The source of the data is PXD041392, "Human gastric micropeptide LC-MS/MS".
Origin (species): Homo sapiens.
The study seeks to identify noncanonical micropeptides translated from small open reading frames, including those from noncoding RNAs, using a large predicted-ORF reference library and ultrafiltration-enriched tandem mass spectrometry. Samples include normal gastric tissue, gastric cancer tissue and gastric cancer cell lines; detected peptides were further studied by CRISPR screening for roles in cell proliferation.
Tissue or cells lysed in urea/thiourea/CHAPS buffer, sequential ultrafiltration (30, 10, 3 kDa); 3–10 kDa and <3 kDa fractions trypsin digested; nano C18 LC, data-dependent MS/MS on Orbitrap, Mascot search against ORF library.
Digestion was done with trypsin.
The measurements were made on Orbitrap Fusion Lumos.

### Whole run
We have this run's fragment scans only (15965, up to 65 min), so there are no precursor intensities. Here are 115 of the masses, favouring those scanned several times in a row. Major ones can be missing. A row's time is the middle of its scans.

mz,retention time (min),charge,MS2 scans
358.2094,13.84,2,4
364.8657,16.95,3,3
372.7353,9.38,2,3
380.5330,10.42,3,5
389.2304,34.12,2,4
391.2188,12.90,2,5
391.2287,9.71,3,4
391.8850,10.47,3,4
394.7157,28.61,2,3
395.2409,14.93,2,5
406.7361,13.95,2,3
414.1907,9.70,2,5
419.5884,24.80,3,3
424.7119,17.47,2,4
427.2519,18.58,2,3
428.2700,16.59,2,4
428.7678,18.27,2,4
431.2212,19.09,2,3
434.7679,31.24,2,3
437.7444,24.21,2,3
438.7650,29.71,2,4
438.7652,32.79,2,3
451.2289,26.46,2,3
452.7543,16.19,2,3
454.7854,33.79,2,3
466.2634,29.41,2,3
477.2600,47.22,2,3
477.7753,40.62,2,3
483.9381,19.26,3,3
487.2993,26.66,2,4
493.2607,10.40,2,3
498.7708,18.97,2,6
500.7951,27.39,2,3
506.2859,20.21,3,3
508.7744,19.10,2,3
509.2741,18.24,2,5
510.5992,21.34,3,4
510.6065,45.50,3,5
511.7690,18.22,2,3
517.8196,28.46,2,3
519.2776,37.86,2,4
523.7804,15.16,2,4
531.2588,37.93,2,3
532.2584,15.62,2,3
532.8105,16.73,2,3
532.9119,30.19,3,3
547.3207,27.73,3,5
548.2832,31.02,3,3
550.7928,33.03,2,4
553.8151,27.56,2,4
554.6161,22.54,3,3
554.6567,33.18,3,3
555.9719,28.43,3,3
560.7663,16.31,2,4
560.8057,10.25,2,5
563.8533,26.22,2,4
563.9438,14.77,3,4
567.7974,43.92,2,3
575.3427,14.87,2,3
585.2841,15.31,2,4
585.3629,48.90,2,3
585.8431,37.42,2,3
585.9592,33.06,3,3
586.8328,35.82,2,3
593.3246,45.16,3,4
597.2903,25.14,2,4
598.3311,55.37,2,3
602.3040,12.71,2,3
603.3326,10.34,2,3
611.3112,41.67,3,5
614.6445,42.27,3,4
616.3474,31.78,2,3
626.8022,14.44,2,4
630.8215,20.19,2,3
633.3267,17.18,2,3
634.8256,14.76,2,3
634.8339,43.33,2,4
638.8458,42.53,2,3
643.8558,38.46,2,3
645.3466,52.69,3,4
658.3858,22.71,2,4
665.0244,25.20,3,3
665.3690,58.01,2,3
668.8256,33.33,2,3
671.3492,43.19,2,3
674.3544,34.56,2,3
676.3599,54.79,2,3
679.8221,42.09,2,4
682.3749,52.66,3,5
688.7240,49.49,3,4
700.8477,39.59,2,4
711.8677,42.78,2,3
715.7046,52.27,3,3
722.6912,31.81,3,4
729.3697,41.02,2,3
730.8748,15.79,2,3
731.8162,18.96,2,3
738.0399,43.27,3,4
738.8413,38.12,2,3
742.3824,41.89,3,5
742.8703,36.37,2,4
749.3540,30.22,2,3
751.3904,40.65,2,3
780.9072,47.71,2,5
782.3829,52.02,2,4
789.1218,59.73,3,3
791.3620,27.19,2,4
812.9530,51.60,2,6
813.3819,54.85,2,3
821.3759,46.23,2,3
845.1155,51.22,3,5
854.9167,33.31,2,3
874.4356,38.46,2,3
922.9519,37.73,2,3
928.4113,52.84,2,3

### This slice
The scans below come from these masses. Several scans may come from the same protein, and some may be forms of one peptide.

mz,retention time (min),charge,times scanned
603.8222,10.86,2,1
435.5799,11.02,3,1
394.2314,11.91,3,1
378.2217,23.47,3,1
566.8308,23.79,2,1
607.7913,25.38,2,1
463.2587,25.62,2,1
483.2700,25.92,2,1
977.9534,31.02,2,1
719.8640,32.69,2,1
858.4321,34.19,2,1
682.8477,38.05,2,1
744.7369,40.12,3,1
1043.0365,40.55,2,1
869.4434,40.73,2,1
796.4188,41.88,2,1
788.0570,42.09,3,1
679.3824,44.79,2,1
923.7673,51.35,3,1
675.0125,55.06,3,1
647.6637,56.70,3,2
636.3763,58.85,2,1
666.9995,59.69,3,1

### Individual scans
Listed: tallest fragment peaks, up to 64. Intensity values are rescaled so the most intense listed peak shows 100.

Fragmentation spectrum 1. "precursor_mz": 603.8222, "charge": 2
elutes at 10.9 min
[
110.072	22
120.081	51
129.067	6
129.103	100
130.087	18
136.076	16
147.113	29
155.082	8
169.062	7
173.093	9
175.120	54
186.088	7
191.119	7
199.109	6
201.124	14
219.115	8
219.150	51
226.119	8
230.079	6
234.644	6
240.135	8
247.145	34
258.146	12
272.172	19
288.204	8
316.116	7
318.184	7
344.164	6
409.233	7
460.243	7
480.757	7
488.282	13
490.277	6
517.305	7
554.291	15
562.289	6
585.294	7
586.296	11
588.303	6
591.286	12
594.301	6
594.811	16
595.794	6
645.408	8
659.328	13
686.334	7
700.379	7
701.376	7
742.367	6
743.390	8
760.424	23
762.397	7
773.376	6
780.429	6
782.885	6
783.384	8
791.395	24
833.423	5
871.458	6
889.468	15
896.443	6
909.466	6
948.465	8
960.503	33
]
Peptide matches:
- VFAEN(+0.98)KEIQK: 95%
What each peak is: 120.081 [imm F]; 129.103 [y1-H2O]; 130.087 [y1-NH3]; 147.113 [y1]; 219.150 [a2]; 247.145 [b2]; 258.146 [y2-NH3]; 316.116 [internal-AEN(+0.98)]; 318.184 [b3]; 480.757 [y8(2+)]; 517.305 [y4]; 554.291 [y9(2+)]; 743.390 [y6-NH3]; 760.424 [y6]; 871.458 [y7-H2O]; 889.468 [y7]; 960.503 [y8]

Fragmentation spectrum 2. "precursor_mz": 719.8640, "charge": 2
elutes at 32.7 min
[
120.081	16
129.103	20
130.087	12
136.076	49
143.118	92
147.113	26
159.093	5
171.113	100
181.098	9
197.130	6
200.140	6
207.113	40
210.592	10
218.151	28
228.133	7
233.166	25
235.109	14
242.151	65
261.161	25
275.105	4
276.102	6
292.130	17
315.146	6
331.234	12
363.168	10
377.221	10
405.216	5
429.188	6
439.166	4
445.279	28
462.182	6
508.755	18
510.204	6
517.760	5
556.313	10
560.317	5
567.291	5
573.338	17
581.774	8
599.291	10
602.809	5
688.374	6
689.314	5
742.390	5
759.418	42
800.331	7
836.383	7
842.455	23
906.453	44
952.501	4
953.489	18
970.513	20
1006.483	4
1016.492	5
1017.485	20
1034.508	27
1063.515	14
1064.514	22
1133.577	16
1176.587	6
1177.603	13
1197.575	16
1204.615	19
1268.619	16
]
Peptide matches:
- AVAYQM(+15.99)WQNLAK: 99%
What each peak is: 129.103 [y1-H2O]; 130.087 [y1-NH3]; 136.076 [imm Y]; 143.118 [a2]; 147.113 [y1]; 159.093 [imm W]; 171.113 [b2]; 200.140 [y2-H2O]; 207.113 [internal-AY-CO]; 218.151 [y2]; 228.133 [internal-NL]; 235.109 [internal-AY]; 242.151 [b3]; 276.102 [internal-QM(+15.99)]; 292.130 [internal-YQ]; 315.146 [internal-WQ]; 331.234 [y3]; 363.168 [internal-AYQ]; 377.221 [a4]; 405.216 [b4]; 429.188 [internal-WQN]; 439.166 [internal-YQM(+15.99)]; 445.279 [y4]; 462.182 [internal-QM(+15.99)W]; 510.204 [internal-AYQM(+15.99)]; 517.760 [y8(2+)]; 556.313 [y5-NH3]; 567.291 [y9-CH4SO(2+)]; 573.338 [y5]; 599.291 [y9(2+)]; 742.390 [y6-NH3]; 759.418 [y6]; 842.455 [y7-CH4SO]; 906.453 [y7]; 970.513 [y8-CH4SO]; 1017.485 [y8-NH3]; 1034.508 [y8]; 1133.577 [y9-CH4SO]; 1197.575 [y9]; 1204.615 [y10-CH4SO]; 1268.619 [y10]

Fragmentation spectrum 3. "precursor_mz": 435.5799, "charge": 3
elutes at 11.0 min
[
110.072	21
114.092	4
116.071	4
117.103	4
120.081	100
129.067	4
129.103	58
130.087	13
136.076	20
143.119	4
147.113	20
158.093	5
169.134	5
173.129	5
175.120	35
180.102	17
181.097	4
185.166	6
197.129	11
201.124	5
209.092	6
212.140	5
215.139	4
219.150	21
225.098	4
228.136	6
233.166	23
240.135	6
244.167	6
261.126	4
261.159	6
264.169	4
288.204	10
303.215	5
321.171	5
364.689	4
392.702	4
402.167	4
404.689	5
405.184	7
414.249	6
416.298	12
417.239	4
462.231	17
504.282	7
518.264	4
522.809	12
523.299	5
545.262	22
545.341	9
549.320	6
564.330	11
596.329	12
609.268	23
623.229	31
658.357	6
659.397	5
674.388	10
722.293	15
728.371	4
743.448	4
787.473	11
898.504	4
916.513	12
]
Peptide matches:
- LM(+15.99)KELEEIRK: 99%
What each peak is: 129.103 [y1-H2O]; 130.087 [y1-NH3]; 147.113 [y1]; 197.129 [b2-CH4SO]; 261.126 [b2]; 264.169 [y4-H2O(2+)]; 303.215 [y2]; 414.249 [parent-CH4SO(3+)]; 416.298 [y3]; 518.264 [b4]; 522.809 [y8(2+)]; 545.341 [y4]; 564.330 [y9-CH4SO(2+)]; 596.329 [y9(2+)]; 674.388 [y5]; 787.473 [y6]; 898.504 [y7-H2O]; 916.513 [y7]

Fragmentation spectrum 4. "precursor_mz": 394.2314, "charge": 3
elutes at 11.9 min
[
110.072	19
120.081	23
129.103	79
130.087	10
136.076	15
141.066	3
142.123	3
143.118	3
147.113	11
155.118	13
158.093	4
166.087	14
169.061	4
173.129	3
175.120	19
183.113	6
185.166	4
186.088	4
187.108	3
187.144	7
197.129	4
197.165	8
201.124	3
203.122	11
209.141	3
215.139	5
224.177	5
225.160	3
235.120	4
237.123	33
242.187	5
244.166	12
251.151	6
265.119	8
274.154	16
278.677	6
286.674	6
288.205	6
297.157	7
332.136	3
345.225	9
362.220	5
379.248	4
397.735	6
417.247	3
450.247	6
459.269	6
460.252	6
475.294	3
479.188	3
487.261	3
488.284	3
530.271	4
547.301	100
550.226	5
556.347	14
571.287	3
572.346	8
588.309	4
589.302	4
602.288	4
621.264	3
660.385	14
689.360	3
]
Peptide matches:
- KIHLTENGIR: 99%
What each peak is: 110.072 [imm H]; 158.093 [y1-NH3]; 175.120 [y1]; 224.177 [b2-H2O]; 225.160 [b2-NH3]; 242.187 [b2]; 288.205 [y2]; 345.225 [y3]; 362.220 [b3-NH3]; 379.248 [b3]; 459.269 [y4]; 571.287 [y5-NH3]; 588.309 [y5]; 689.360 [y6]

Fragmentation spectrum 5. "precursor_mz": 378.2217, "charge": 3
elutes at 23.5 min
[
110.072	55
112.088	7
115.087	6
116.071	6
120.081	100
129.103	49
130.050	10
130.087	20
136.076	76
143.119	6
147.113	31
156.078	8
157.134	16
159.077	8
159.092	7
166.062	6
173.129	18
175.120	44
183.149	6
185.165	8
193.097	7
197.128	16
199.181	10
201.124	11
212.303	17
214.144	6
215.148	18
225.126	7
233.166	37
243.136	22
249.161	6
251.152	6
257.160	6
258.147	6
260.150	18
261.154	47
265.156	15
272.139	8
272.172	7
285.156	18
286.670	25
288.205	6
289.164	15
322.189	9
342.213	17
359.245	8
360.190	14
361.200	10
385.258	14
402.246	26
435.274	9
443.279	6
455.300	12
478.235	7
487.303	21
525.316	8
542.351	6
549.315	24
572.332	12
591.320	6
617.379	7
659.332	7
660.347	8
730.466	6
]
Peptide matches:
- KAAALEFLNR: 99%
What each peak is: 112.088 [imm R-NH3]; 120.081 [imm F]; 175.120 [y1]; 272.139 [y2-NH3]; 289.164 [y2]; 342.213 [b4]; 402.246 [y3]; 455.300 [b5]; 549.315 [y4]; 660.347 [y5-H2O]

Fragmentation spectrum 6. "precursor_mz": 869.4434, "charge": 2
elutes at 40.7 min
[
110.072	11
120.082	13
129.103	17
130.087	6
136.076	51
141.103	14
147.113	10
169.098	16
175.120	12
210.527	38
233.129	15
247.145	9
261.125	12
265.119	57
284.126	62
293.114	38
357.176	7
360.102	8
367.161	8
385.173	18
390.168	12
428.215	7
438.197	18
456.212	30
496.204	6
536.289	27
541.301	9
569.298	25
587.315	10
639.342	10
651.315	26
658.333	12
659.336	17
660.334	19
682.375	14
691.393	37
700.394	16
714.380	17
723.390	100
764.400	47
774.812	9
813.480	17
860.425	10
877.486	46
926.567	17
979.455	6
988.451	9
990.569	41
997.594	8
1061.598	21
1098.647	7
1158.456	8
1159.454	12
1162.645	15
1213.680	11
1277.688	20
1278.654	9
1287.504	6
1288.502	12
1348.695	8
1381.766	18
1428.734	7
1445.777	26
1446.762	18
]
Peptide matches:
- YEPADTALLLDNM(+15.99)KK: 99%
What each peak is: 129.103 [y1-H2O]; 130.087 [y1-NH3]; 136.076 [imm Y]; 141.103 [internal-PA-CO]; 147.113 [y1]; 169.098 [internal-PA]; 265.119 [a2]; 284.126 [internal-PAD]; 293.114 [b2]; 385.173 [internal-PADT]; 390.168 [b3]; 456.212 [internal-PADTA]; 536.289 [y4]; 569.298 [internal-PADTAL]; 587.315 [y5-CH4SO]; 639.342 [y11(2+)]; 651.315 [y5]; 691.393 [y13-CH4SO(2+)]; 714.380 [y13-H2O(2+)]; 723.390 [y13(2+)]; 764.400 [y6]; 877.486 [y7]; 926.567 [y8-CH4SO]; 990.569 [y8]; 1061.598 [y9]; 1162.645 [y10]; 1213.680 [y11-CH4SO]; 1277.688 [y11]; 1381.766 [y13-CH4SO]; 1428.734 [y13-NH3]; 1445.777 [y13]

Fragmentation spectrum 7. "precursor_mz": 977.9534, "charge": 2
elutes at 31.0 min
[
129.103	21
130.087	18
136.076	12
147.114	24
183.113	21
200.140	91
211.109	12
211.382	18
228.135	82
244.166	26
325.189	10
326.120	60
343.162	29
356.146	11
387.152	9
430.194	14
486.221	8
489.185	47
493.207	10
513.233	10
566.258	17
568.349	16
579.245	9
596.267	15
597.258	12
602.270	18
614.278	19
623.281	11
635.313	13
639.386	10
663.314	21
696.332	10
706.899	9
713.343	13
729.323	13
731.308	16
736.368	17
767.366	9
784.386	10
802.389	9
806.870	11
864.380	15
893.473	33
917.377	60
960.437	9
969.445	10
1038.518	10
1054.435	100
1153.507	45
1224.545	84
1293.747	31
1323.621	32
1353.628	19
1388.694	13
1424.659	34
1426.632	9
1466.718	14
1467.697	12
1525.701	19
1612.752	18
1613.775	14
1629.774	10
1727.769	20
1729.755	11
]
Peptide matches:
- KPDNHQSPGKENGEFDR: 60%
- VESSQEANAEVM(+15.99)REMTK: 5%
- other: 35%
Another sequence also explains some of the peaks.
What each peak is, taking the likeliest candidate: 566.258 [y4]; 623.281 [y5]; 969.445 [parent-NH3(2+)]; 1729.755 [y15]

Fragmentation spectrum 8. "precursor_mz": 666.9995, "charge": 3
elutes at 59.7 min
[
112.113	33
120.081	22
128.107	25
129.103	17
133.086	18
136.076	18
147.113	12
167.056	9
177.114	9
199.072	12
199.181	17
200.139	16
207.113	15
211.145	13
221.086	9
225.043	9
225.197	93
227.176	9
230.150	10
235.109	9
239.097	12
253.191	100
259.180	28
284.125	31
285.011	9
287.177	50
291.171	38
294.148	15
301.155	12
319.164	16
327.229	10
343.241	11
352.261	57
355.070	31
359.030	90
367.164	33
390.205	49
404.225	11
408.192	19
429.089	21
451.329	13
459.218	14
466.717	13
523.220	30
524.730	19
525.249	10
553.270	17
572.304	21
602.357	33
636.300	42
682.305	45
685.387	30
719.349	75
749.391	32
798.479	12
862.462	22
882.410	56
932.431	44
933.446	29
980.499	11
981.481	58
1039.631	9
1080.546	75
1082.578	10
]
Peptide matches:
- (+42.01)-LYAYEPADTALLLDNM(+15.99)K: 90%
What each peak is: 128.107 [a1]; 129.103 [y1-H2O]; 136.076 [imm Y]; 147.113 [y1]; 230.150 [y2-CH4SO]; 284.125 [internal-PAD]; 291.171 [a2]; 294.148 [y2]; 301.155 [b2-H2O]; 319.164 [b2]; 390.205 [b3]; 408.192 [y3]; 459.218 [y4-CH4SO]; 523.220 [y4]; 553.270 [b4]; 572.304 [y5-CH4SO]; 636.300 [y5]; 682.305 [b5]; 685.387 [y6-CH4SO]; 749.391 [y6]; 798.479 [y7-CH4SO]; 862.462 [y7]

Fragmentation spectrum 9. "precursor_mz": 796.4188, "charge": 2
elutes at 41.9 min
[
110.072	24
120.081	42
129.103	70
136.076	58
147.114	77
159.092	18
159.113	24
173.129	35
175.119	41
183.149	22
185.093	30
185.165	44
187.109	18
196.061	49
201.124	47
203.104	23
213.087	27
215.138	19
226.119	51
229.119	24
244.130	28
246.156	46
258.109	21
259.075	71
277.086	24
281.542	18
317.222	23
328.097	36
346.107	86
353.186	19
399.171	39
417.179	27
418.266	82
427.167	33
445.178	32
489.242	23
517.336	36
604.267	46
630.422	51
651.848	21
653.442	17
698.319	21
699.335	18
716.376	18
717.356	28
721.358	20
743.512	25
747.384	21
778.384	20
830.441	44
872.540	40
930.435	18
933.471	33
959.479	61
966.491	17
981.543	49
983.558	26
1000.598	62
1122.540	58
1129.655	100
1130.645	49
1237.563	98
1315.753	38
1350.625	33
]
Peptide matches:
- EM(+15.99)SVEQEILVTGIK: 99%
What each peak is: 129.103 [y1-H2O]; 147.114 [y1]; 213.087 [b2-CH4SO]; 259.075 [b2-H2O]; 277.086 [b2]; 317.222 [y3]; 346.107 [b3-H2O]; 418.266 [y4]; 445.178 [b4-H2O]; 517.336 [y5]; 630.422 [y6]; 743.512 [y7]; 872.540 [y8]; 1000.598 [y9]; 1129.655 [y10]; 1315.753 [y12]

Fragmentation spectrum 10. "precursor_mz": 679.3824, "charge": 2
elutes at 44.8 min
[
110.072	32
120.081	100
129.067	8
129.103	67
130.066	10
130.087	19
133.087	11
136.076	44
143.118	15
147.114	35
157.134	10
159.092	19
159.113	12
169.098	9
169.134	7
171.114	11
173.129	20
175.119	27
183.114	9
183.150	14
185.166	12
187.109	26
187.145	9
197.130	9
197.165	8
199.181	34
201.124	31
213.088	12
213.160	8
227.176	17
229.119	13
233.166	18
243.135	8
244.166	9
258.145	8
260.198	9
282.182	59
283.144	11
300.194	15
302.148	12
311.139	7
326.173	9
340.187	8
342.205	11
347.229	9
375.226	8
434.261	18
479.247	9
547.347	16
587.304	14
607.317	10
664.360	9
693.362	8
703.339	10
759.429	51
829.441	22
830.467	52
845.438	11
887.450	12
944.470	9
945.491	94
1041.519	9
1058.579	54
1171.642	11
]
Peptide matches:
- VSIIDAPDISSLK: 99%
What each peak is: 129.103 [y1-H2O]; 130.087 [y1-NH3]; 147.114 [y1]; 159.113 [a2]; 169.098 [b2-H2O]; 187.109 [b2]; 260.198 [y2]; 282.182 [b3-H2O]; 300.194 [b3]; 326.173 [internal-PDI]; 342.205 [internal-IID]; 347.229 [y3]; 434.261 [y4]; 547.347 [y5]; 759.429 [y7]; 830.467 [y8]; 945.491 [y9]; 1058.579 [y10]

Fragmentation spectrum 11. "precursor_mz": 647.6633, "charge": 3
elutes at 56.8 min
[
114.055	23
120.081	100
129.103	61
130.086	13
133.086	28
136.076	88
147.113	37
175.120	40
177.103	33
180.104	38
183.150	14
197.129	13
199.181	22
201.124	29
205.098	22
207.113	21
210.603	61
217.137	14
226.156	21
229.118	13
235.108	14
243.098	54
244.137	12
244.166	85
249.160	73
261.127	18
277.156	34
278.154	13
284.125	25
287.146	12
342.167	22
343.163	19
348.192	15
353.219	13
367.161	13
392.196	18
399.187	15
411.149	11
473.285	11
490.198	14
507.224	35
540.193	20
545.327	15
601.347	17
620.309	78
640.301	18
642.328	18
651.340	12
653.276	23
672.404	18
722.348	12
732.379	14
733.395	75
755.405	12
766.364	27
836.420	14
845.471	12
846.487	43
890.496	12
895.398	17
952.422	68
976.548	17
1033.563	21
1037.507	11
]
Peptide matches:
- LYAYEPADTALLLDNMK: 99%
What each peak is: 129.103 [y1-H2O]; 130.086 [y1-NH3]; 136.076 [imm Y]; 147.113 [y1]; 249.160 [a2]; 261.127 [y2-NH3]; 277.156 [b2]; 278.154 [y2]; 284.125 [internal-PAD]; 343.163 [internal-LDN]; 348.192 [b3]; 392.196 [y3]; 490.198 [y4-NH3]; 507.224 [y4]; 620.309 [y5]; 640.301 [b5]; 651.340 [y12(2+)]; 733.395 [y6]

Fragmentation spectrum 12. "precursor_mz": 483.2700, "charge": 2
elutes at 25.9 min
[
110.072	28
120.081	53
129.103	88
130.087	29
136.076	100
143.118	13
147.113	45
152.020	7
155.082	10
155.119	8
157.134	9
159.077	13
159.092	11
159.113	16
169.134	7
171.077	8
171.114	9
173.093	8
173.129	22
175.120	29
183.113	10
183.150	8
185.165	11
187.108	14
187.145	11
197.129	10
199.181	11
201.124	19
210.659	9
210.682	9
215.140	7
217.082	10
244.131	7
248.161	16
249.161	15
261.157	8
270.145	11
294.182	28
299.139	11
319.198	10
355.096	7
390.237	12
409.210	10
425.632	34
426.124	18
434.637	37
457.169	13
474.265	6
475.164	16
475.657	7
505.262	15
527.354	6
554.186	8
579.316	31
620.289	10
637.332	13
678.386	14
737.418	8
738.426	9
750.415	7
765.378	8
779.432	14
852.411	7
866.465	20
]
Peptide matches:
- VTSFAELAK: 35%
- EVALDYKK: 30%
- other: 35%
Another sequence also explains some of the peaks.
What each peak is, taking the likeliest candidate: 120.081 [imm F]; 129.103 [y1-H2O]; 130.087 [y1-NH3]; 147.113 [y1]; 173.129 [a2]; 183.113 [b2-H2O]; 201.124 [b2]; 270.145 [b3-H2O]; 474.265 [parent-H2O(2+)]; 678.386 [y6]; 866.465 [y8]

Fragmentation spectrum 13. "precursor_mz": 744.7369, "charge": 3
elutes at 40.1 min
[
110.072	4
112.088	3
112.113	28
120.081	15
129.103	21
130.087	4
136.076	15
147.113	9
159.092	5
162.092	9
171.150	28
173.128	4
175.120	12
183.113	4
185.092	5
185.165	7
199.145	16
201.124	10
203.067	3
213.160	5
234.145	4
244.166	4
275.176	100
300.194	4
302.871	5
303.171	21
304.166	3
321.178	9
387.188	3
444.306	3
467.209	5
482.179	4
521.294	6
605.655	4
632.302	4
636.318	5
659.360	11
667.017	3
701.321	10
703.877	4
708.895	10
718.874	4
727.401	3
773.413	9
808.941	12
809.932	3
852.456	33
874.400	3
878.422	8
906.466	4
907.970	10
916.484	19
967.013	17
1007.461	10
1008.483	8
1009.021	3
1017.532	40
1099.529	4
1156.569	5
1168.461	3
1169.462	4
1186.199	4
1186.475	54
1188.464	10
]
Peptide matches:
- VVTTQSAEVGAAETTLTELRR: 99%
What each peak is: 112.088 [imm R-NH3]; 171.150 [a2]; 175.120 [y1]; 199.145 [b2]; 300.194 [b3]; 387.188 [internal-SAEV]; 444.306 [y3]; 659.360 [y12(2+)]; 708.895 [y13(2+)]; 773.413 [y14(2+)]; 808.941 [y15(2+)]; 852.456 [y16(2+)]; 907.970 [y17-NH3(2+)]; 916.484 [y17(2+)]; 967.013 [y18(2+)]; 1009.021 [y19-NH3(2+)]; 1017.532 [y19(2+)]

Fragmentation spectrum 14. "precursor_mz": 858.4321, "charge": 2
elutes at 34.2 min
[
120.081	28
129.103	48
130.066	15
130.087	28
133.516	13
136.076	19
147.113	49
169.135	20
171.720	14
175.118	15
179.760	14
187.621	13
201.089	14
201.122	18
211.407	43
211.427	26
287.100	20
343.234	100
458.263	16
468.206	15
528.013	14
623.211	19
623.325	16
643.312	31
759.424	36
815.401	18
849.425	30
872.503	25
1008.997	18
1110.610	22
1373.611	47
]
Peptide matches:
- EAFEETHLTSLDPVK: 99%
What each peak is: 120.081 [imm F]; 129.103 [y1-H2O]; 130.087 [y1-NH3]; 147.113 [y1]; 201.089 [b2]; 201.122 [internal-SL]; 343.234 [y3]; 458.263 [y4]; 759.424 [y7]; 849.425 [parent-H2O(2+)]; 872.503 [y8]; 1110.610 [y10]; 1373.611 [b12]

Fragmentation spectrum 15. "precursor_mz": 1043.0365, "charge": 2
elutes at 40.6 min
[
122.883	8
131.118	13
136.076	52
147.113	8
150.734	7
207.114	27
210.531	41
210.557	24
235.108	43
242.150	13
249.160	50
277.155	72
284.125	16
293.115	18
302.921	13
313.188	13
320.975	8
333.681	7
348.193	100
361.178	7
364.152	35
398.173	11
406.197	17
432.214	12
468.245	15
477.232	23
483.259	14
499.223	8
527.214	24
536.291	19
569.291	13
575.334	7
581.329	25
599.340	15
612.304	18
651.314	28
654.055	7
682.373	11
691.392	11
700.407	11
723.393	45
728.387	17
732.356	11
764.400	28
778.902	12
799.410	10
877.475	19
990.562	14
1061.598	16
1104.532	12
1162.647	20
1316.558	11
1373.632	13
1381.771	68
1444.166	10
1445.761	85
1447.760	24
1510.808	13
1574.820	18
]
Compared with scan 6, this peptide measures about 347.19 Da heavier. The peaks in common include that scan's y5, y6, y7, y8, y9, y10, y13 and y13(2+).
Peptide matches:
- LYAYEPADTALLLDNM(+15.99)KK: 99%
What each peak is: 136.076 [imm Y]; 147.113 [y1]; 207.114 [internal-YA-CO]; 235.108 [internal-YA]; 249.160 [a2]; 277.155 [b2]; 284.125 [internal-PAD]; 293.115 [internal-YE]; 348.193 [b3]; 364.152 [internal-AYE]; 398.173 [internal-YAY]; 527.214 [internal-YAYE]; 536.291 [y4]; 569.291 [internal-PADTAL]; 651.314 [y5]; 691.392 [y13-CH4SO(2+)]; 723.393 [y13(2+)]; 764.400 [y6]; 778.902 [y14-H2O(2+)]; 877.475 [y7]; 990.562 [y8]; 1061.598 [y9]; 1162.647 [y10]; 1381.771 [y13-CH4SO]; 1445.761 [y13]; 1510.808 [y14-CH4SO]; 1574.820 [y14]

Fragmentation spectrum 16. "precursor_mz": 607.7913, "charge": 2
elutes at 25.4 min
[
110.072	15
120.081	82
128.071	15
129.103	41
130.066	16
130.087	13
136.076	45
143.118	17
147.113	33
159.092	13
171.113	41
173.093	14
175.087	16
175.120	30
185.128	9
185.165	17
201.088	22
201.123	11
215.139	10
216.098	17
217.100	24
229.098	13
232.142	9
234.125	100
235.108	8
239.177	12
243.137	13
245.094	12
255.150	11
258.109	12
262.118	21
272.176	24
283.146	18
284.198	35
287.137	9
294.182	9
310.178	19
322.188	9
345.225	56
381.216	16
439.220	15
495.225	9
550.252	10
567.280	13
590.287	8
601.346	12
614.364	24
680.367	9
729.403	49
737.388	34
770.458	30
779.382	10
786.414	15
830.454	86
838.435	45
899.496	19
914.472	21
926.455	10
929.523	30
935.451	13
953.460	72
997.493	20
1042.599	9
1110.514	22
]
Peptide matches:
- NFDTGLQEYK: 99%
What each peak is: 120.081 [imm F]; 129.103 [y1-H2O]; 130.087 [y1-NH3]; 136.076 [imm Y]; 147.113 [y1]; 234.125 [a2]; 245.094 [b2-NH3]; 262.118 [b2]; 310.178 [y2]; 439.220 [y3]; 550.252 [y4-NH3]; 567.280 [y4]; 680.367 [y5]; 737.388 [y6]; 838.435 [y7]; 935.451 [y8-H2O]; 953.460 [y8]

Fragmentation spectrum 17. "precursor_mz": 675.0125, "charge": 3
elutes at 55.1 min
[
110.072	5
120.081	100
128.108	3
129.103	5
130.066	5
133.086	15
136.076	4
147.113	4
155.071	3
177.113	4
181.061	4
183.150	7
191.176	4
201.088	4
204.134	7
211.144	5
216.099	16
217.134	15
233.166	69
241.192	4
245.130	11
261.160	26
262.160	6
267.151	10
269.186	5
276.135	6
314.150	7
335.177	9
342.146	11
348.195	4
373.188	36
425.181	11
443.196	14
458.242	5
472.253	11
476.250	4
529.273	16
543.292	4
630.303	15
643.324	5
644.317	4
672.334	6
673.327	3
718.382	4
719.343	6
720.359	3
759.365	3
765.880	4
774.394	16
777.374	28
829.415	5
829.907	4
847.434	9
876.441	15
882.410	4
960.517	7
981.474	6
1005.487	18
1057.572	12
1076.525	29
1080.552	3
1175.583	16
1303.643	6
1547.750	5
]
Peptide matches:
- FLSQPFQVAEVFTGHMGK: 99%
What each peak is: 110.072 [imm H]; 120.081 [imm F]; 129.103 [y1-H2O]; 147.113 [y1]; 201.088 [internal-AE]; 204.134 [y2]; 216.099 [internal-SQ]; 217.134 [internal-PF-CO]; 233.166 [a2]; 245.130 [internal-PF]; 261.160 [b2]; 276.135 [internal-FQ]; 335.177 [y3]; 348.195 [b3]; 373.188 [internal-QPF]; 458.242 [b4-H2O]; 472.253 [internal-PFQV]; 476.250 [b4]; 543.292 [internal-PFQVA]; 630.303 [y6]; 643.324 [y12-H2O(2+)]; 672.334 [internal-PFQVAE]; 720.359 [b6]; 759.365 [y7-H2O]; 765.880 [y14-NH3(2+)]; 774.394 [y14(2+)]; 777.374 [y7]; 829.415 [y15-H2O(2+)]; 829.907 [y15-NH3(2+)]; 876.441 [y8]; 1005.487 [y9]; 1076.525 [y10]; 1175.583 [y11]; 1303.643 [y12]; 1547.750 [y14]

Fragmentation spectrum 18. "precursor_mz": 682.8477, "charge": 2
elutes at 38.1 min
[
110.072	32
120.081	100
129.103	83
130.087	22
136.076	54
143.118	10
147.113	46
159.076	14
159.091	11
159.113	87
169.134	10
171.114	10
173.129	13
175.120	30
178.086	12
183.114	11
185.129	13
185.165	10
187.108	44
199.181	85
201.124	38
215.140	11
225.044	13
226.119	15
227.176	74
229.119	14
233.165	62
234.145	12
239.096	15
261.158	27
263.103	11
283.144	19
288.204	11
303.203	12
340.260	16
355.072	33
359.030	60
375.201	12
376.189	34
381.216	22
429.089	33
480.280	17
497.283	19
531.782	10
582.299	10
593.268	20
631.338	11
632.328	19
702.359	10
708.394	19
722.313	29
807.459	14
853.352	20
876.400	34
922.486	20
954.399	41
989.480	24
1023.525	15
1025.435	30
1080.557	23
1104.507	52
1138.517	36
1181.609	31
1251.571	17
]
Peptide matches:
- LLLATMESMNGGK: 90%
What each peak is: 129.103 [y1-H2O]; 130.087 [y1-NH3]; 147.113 [y1]; 187.108 [y2-NH3]; 199.181 [a2]; 227.176 [b2]; 261.158 [y3]; 340.260 [b3]; 375.201 [y4]; 593.268 [y6]; 722.313 [y7]; 853.352 [y8]; 954.399 [y9]; 1025.435 [y10]; 1138.517 [y11]

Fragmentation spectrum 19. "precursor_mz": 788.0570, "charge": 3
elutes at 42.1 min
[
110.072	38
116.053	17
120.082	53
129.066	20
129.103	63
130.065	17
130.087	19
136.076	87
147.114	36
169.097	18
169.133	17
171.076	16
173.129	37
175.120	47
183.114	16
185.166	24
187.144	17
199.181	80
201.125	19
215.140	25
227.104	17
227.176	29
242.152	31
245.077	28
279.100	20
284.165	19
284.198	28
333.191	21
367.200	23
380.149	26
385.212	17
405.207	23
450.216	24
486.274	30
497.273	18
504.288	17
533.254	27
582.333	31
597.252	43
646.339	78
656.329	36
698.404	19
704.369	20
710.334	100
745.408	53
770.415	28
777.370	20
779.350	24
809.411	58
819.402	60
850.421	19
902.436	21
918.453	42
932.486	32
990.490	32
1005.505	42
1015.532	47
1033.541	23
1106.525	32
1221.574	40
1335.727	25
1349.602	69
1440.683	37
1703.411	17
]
Peptide matches:
- IPIHNEDITYDELVLM(+15.99)M(+15.99)QR: 99%
What each peak is: 110.072 [imm H]; 136.076 [imm Y]; 175.120 [y1]; 380.149 [internal-TYD]; 405.207 [y6(2+)]; 450.216 [y3]; 533.254 [y4-CH4SO]; 597.252 [y4]; 646.339 [y5-CH4SO]; 656.329 [b11(2+)]; 704.369 [b6]; 710.334 [y5]; 745.408 [y6-CH4SO]; 777.370 [b13(2+)]; 809.411 [y6]; 819.402 [b7]; 932.486 [b8]; 1015.532 [b9-H2O]; 1033.541 [b9]; 1440.683 [b12]

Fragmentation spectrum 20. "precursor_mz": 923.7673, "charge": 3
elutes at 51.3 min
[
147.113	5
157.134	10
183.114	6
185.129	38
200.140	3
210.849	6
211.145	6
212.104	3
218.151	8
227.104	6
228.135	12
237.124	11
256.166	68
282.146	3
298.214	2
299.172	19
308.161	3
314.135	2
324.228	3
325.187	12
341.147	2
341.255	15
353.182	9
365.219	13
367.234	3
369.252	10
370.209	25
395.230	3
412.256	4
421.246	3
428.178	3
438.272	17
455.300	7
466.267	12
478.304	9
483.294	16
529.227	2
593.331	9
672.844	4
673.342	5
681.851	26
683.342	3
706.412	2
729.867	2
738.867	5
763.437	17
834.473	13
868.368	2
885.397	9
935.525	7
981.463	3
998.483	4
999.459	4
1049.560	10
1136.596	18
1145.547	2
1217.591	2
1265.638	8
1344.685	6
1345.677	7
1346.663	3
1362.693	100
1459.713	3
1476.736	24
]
Peptide matches: unidentified

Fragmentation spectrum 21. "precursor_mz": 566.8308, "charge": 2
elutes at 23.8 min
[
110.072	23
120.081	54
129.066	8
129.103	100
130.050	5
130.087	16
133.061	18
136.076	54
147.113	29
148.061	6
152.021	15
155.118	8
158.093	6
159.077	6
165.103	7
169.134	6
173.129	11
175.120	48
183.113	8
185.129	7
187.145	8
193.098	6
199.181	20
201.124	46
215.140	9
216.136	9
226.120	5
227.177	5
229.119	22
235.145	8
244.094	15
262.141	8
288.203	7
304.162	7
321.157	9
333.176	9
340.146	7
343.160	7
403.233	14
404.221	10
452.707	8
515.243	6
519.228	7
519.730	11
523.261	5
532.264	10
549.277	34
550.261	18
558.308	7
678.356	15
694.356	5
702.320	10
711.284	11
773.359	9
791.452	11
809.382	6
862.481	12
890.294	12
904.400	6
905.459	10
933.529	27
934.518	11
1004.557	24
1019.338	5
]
Peptide matches:
- KAAALEFLNR: 99%
What each peak is: 120.081 [imm F]; 158.093 [y1-NH3]; 175.120 [y1]; 183.113 [b2-NH3]; 558.308 [parent-NH3(2+)]; 678.356 [y5]; 791.452 [y6]; 862.481 [y7]; 933.529 [y8]; 1004.557 [y9]

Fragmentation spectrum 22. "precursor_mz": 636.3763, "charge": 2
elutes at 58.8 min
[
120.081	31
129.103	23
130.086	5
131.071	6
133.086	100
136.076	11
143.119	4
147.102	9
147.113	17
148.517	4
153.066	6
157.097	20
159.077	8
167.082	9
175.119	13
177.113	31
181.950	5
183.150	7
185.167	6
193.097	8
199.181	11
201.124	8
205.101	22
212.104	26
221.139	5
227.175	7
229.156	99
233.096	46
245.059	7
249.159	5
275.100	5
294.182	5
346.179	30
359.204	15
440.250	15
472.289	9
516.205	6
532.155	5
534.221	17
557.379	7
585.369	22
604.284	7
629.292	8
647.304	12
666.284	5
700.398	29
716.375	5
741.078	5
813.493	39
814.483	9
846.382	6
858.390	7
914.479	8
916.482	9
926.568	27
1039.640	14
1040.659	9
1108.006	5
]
Peptide matches:
- TMLLLDILPSR: 99%
What each peak is: 175.119 [y1]; 205.101 [a2]; 233.096 [b2]; 346.179 [b3]; 359.204 [y3]; 472.289 [y4]; 585.369 [y5]; 700.398 [y6]; 813.493 [y7]; 926.568 [y8]; 1039.640 [y9]

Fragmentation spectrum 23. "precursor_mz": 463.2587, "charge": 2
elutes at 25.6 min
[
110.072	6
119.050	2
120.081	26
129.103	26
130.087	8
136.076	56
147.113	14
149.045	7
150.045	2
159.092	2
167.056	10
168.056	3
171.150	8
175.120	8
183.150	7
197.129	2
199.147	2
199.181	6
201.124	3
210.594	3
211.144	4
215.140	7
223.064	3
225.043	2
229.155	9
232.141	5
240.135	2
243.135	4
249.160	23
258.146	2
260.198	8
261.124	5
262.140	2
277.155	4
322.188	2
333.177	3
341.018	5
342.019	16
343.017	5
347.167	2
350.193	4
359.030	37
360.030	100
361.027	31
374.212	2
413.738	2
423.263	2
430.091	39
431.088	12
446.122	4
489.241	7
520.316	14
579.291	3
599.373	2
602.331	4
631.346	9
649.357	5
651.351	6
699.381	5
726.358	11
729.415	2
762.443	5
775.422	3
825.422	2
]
Peptide matches:
- LYEM(+15.99)ILK: 45%
- YIM(+15.99)LEIK: 10%
- other: 45%
Another sequence also explains some of the peaks.
What each peak is, taking the likeliest candidate: 129.103 [y1-H2O]; 130.087 [y1-NH3]; 136.076 [imm Y]; 147.113 [y1]; 249.160 [a2]; 260.198 [y2]; 277.155 [b2]; 374.212 [internal-M(+15.99)IL]; 520.316 [y4]; 631.346 [y5-H2O]; 649.357 [y5]

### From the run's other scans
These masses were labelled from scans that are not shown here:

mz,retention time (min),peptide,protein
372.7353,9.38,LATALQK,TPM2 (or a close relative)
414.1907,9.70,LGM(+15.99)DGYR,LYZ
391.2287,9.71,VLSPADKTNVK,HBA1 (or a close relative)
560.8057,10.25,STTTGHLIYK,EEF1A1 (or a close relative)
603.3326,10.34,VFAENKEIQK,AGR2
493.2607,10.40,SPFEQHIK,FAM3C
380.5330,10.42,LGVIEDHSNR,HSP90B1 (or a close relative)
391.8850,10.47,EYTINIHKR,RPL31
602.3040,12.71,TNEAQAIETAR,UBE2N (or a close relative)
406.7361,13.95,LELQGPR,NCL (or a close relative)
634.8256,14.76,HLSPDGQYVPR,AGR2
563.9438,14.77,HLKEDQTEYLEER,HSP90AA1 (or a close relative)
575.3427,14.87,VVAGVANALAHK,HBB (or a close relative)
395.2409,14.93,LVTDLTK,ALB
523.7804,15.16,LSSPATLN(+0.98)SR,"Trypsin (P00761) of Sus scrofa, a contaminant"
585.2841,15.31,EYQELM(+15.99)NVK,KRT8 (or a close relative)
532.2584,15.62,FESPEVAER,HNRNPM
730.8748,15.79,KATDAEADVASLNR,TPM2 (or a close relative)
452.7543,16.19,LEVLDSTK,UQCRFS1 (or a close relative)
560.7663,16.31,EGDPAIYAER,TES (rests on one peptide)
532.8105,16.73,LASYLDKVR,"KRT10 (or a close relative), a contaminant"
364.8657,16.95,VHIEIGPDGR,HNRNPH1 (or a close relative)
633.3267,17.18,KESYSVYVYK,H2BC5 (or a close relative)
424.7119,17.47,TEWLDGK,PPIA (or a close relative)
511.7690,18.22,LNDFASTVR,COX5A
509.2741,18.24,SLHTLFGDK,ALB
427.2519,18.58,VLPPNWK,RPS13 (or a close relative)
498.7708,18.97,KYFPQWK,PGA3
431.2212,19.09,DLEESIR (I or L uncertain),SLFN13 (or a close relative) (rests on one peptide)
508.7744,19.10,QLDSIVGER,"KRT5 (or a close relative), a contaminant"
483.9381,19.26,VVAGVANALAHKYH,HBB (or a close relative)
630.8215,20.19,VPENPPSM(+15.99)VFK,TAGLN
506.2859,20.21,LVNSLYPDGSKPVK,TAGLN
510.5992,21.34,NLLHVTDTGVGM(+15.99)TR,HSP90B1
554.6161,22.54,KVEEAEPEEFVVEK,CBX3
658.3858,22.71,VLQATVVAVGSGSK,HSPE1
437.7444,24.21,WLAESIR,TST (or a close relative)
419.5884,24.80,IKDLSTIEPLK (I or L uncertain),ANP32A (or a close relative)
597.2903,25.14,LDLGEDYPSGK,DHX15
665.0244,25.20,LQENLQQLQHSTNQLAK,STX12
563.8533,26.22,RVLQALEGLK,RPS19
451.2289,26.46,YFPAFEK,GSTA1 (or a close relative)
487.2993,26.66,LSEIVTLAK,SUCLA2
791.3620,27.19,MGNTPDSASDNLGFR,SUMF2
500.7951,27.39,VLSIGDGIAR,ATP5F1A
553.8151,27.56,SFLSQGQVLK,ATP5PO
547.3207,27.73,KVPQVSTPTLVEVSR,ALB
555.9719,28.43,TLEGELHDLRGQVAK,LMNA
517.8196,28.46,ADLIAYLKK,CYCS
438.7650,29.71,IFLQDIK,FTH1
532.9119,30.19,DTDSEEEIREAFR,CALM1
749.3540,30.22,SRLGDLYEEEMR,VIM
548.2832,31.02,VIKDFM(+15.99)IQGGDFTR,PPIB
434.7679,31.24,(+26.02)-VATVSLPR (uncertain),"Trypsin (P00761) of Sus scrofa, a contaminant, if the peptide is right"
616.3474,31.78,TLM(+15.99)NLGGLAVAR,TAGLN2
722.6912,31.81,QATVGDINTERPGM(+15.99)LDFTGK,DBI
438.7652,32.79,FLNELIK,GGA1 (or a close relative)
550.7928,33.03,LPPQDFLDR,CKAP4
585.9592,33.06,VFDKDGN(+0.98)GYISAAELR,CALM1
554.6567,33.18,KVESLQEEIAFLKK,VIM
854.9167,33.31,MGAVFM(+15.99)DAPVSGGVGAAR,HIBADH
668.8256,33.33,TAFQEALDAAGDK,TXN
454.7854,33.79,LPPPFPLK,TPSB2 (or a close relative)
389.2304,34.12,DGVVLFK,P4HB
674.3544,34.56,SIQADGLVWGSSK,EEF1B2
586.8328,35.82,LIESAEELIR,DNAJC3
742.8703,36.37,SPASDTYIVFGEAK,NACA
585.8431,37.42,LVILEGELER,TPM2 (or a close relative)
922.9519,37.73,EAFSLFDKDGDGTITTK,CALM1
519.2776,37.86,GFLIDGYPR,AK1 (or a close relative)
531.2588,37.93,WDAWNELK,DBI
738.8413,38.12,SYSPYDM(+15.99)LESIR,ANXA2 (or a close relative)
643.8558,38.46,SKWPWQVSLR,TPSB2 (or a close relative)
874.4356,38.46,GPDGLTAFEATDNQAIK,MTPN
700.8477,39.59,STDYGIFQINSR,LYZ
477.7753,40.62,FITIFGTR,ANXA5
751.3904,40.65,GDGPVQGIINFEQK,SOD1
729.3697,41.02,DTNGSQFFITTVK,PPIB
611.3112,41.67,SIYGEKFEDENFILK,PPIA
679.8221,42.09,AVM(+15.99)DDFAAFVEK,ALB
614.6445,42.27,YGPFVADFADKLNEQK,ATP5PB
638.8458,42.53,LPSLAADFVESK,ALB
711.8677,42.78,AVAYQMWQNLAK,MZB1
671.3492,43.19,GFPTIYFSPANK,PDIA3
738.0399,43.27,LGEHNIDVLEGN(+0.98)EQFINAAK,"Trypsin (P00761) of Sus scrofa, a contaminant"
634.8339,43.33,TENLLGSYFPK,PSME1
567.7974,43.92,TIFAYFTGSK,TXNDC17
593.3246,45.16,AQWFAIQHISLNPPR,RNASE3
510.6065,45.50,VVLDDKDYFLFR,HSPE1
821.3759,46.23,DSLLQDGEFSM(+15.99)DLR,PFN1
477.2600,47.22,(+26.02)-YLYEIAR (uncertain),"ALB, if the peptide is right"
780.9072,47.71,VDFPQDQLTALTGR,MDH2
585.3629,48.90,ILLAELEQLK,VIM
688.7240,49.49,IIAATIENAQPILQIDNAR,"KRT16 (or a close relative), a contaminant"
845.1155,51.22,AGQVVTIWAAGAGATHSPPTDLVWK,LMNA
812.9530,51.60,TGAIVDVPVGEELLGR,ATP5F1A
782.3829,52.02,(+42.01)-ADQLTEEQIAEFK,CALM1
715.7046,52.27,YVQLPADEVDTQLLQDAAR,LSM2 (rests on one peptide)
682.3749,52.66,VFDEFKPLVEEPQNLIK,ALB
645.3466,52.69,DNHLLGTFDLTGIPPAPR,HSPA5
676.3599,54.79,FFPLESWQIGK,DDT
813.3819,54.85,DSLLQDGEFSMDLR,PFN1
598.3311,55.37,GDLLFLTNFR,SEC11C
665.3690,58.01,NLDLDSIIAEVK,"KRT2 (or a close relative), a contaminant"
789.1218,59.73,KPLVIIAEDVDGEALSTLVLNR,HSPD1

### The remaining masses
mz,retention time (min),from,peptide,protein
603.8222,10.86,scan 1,VFAEN(+0.98)KEIQK,AGR2
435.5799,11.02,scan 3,LM(+15.99)KELEEIRK,UBE2L3 (or a close relative)
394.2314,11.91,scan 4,KIHLTENGIR,LARS1
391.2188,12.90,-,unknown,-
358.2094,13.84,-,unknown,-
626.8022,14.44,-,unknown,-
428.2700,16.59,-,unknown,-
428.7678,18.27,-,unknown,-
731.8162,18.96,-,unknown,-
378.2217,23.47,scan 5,KAAALEFLNR,STIP1
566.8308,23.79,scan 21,KAAALEFLNR,STIP1
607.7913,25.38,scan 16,NFDTGLQEYK,OCLN
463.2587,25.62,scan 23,LYEM(+15.99)ILK (only a guess),-
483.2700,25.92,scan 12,VTSFAELAK (only a guess),-
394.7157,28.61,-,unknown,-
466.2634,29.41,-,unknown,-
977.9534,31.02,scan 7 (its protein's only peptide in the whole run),KPDNHQSPGKENGEFDR (uncertain),"ANKRD62, if the peptide is right (rests on one peptide)"
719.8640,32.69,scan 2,AVAYQM(+15.99)WQNLAK,MZB1
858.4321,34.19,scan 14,EAFEETHLTSLDPVK,PNPO
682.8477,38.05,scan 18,LLLATMESMNGGK,ALDH1A1
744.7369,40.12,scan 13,VVTTQSAEVGAAETTLTELRR,KRT18 (or a close relative)
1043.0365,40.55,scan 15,LYAYEPADTALLLDNM(+15.99)KK,AGR2
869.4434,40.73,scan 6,YEPADTALLLDNM(+15.99)KK,AGR2
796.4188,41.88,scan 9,EM(+15.99)SVEQEILVTGIK,ATP5F1B
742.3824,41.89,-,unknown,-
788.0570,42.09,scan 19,IPIHNEDITYDELVLM(+15.99)M(+15.99)QR,TFG
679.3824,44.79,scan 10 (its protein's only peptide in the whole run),VSIIDAPDISSLK,GIMAP8 (rests on one peptide)
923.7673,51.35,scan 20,unknown,-
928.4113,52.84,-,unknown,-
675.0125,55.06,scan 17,FLSQPFQVAEVFTGHMGK,ATP5F1B
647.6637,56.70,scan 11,LYAYEPADTALLLDNMK,AGR2
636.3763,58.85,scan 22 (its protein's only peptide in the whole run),TMLLLDILPSR,CRADD (rests on one peptide)
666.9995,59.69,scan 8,(+42.01)-LYAYEPADTALLLDNM(+15.99)K,AGR2

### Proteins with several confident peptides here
- Scans 1, 6, 8, 11 and 15: 4 peptides of Anterior gradient protein 2 homolog (AGR2, O95994). These scans cover residues 90-99 and 149-166 of its 175 residues.
- Scans 9 and 17: 2 peptides of ATP synthase F(1) complex subunit beta, mitochondrial (ATP5F1B, P06576). These scans cover residues 175-188 and 463-480 of its 529 residues.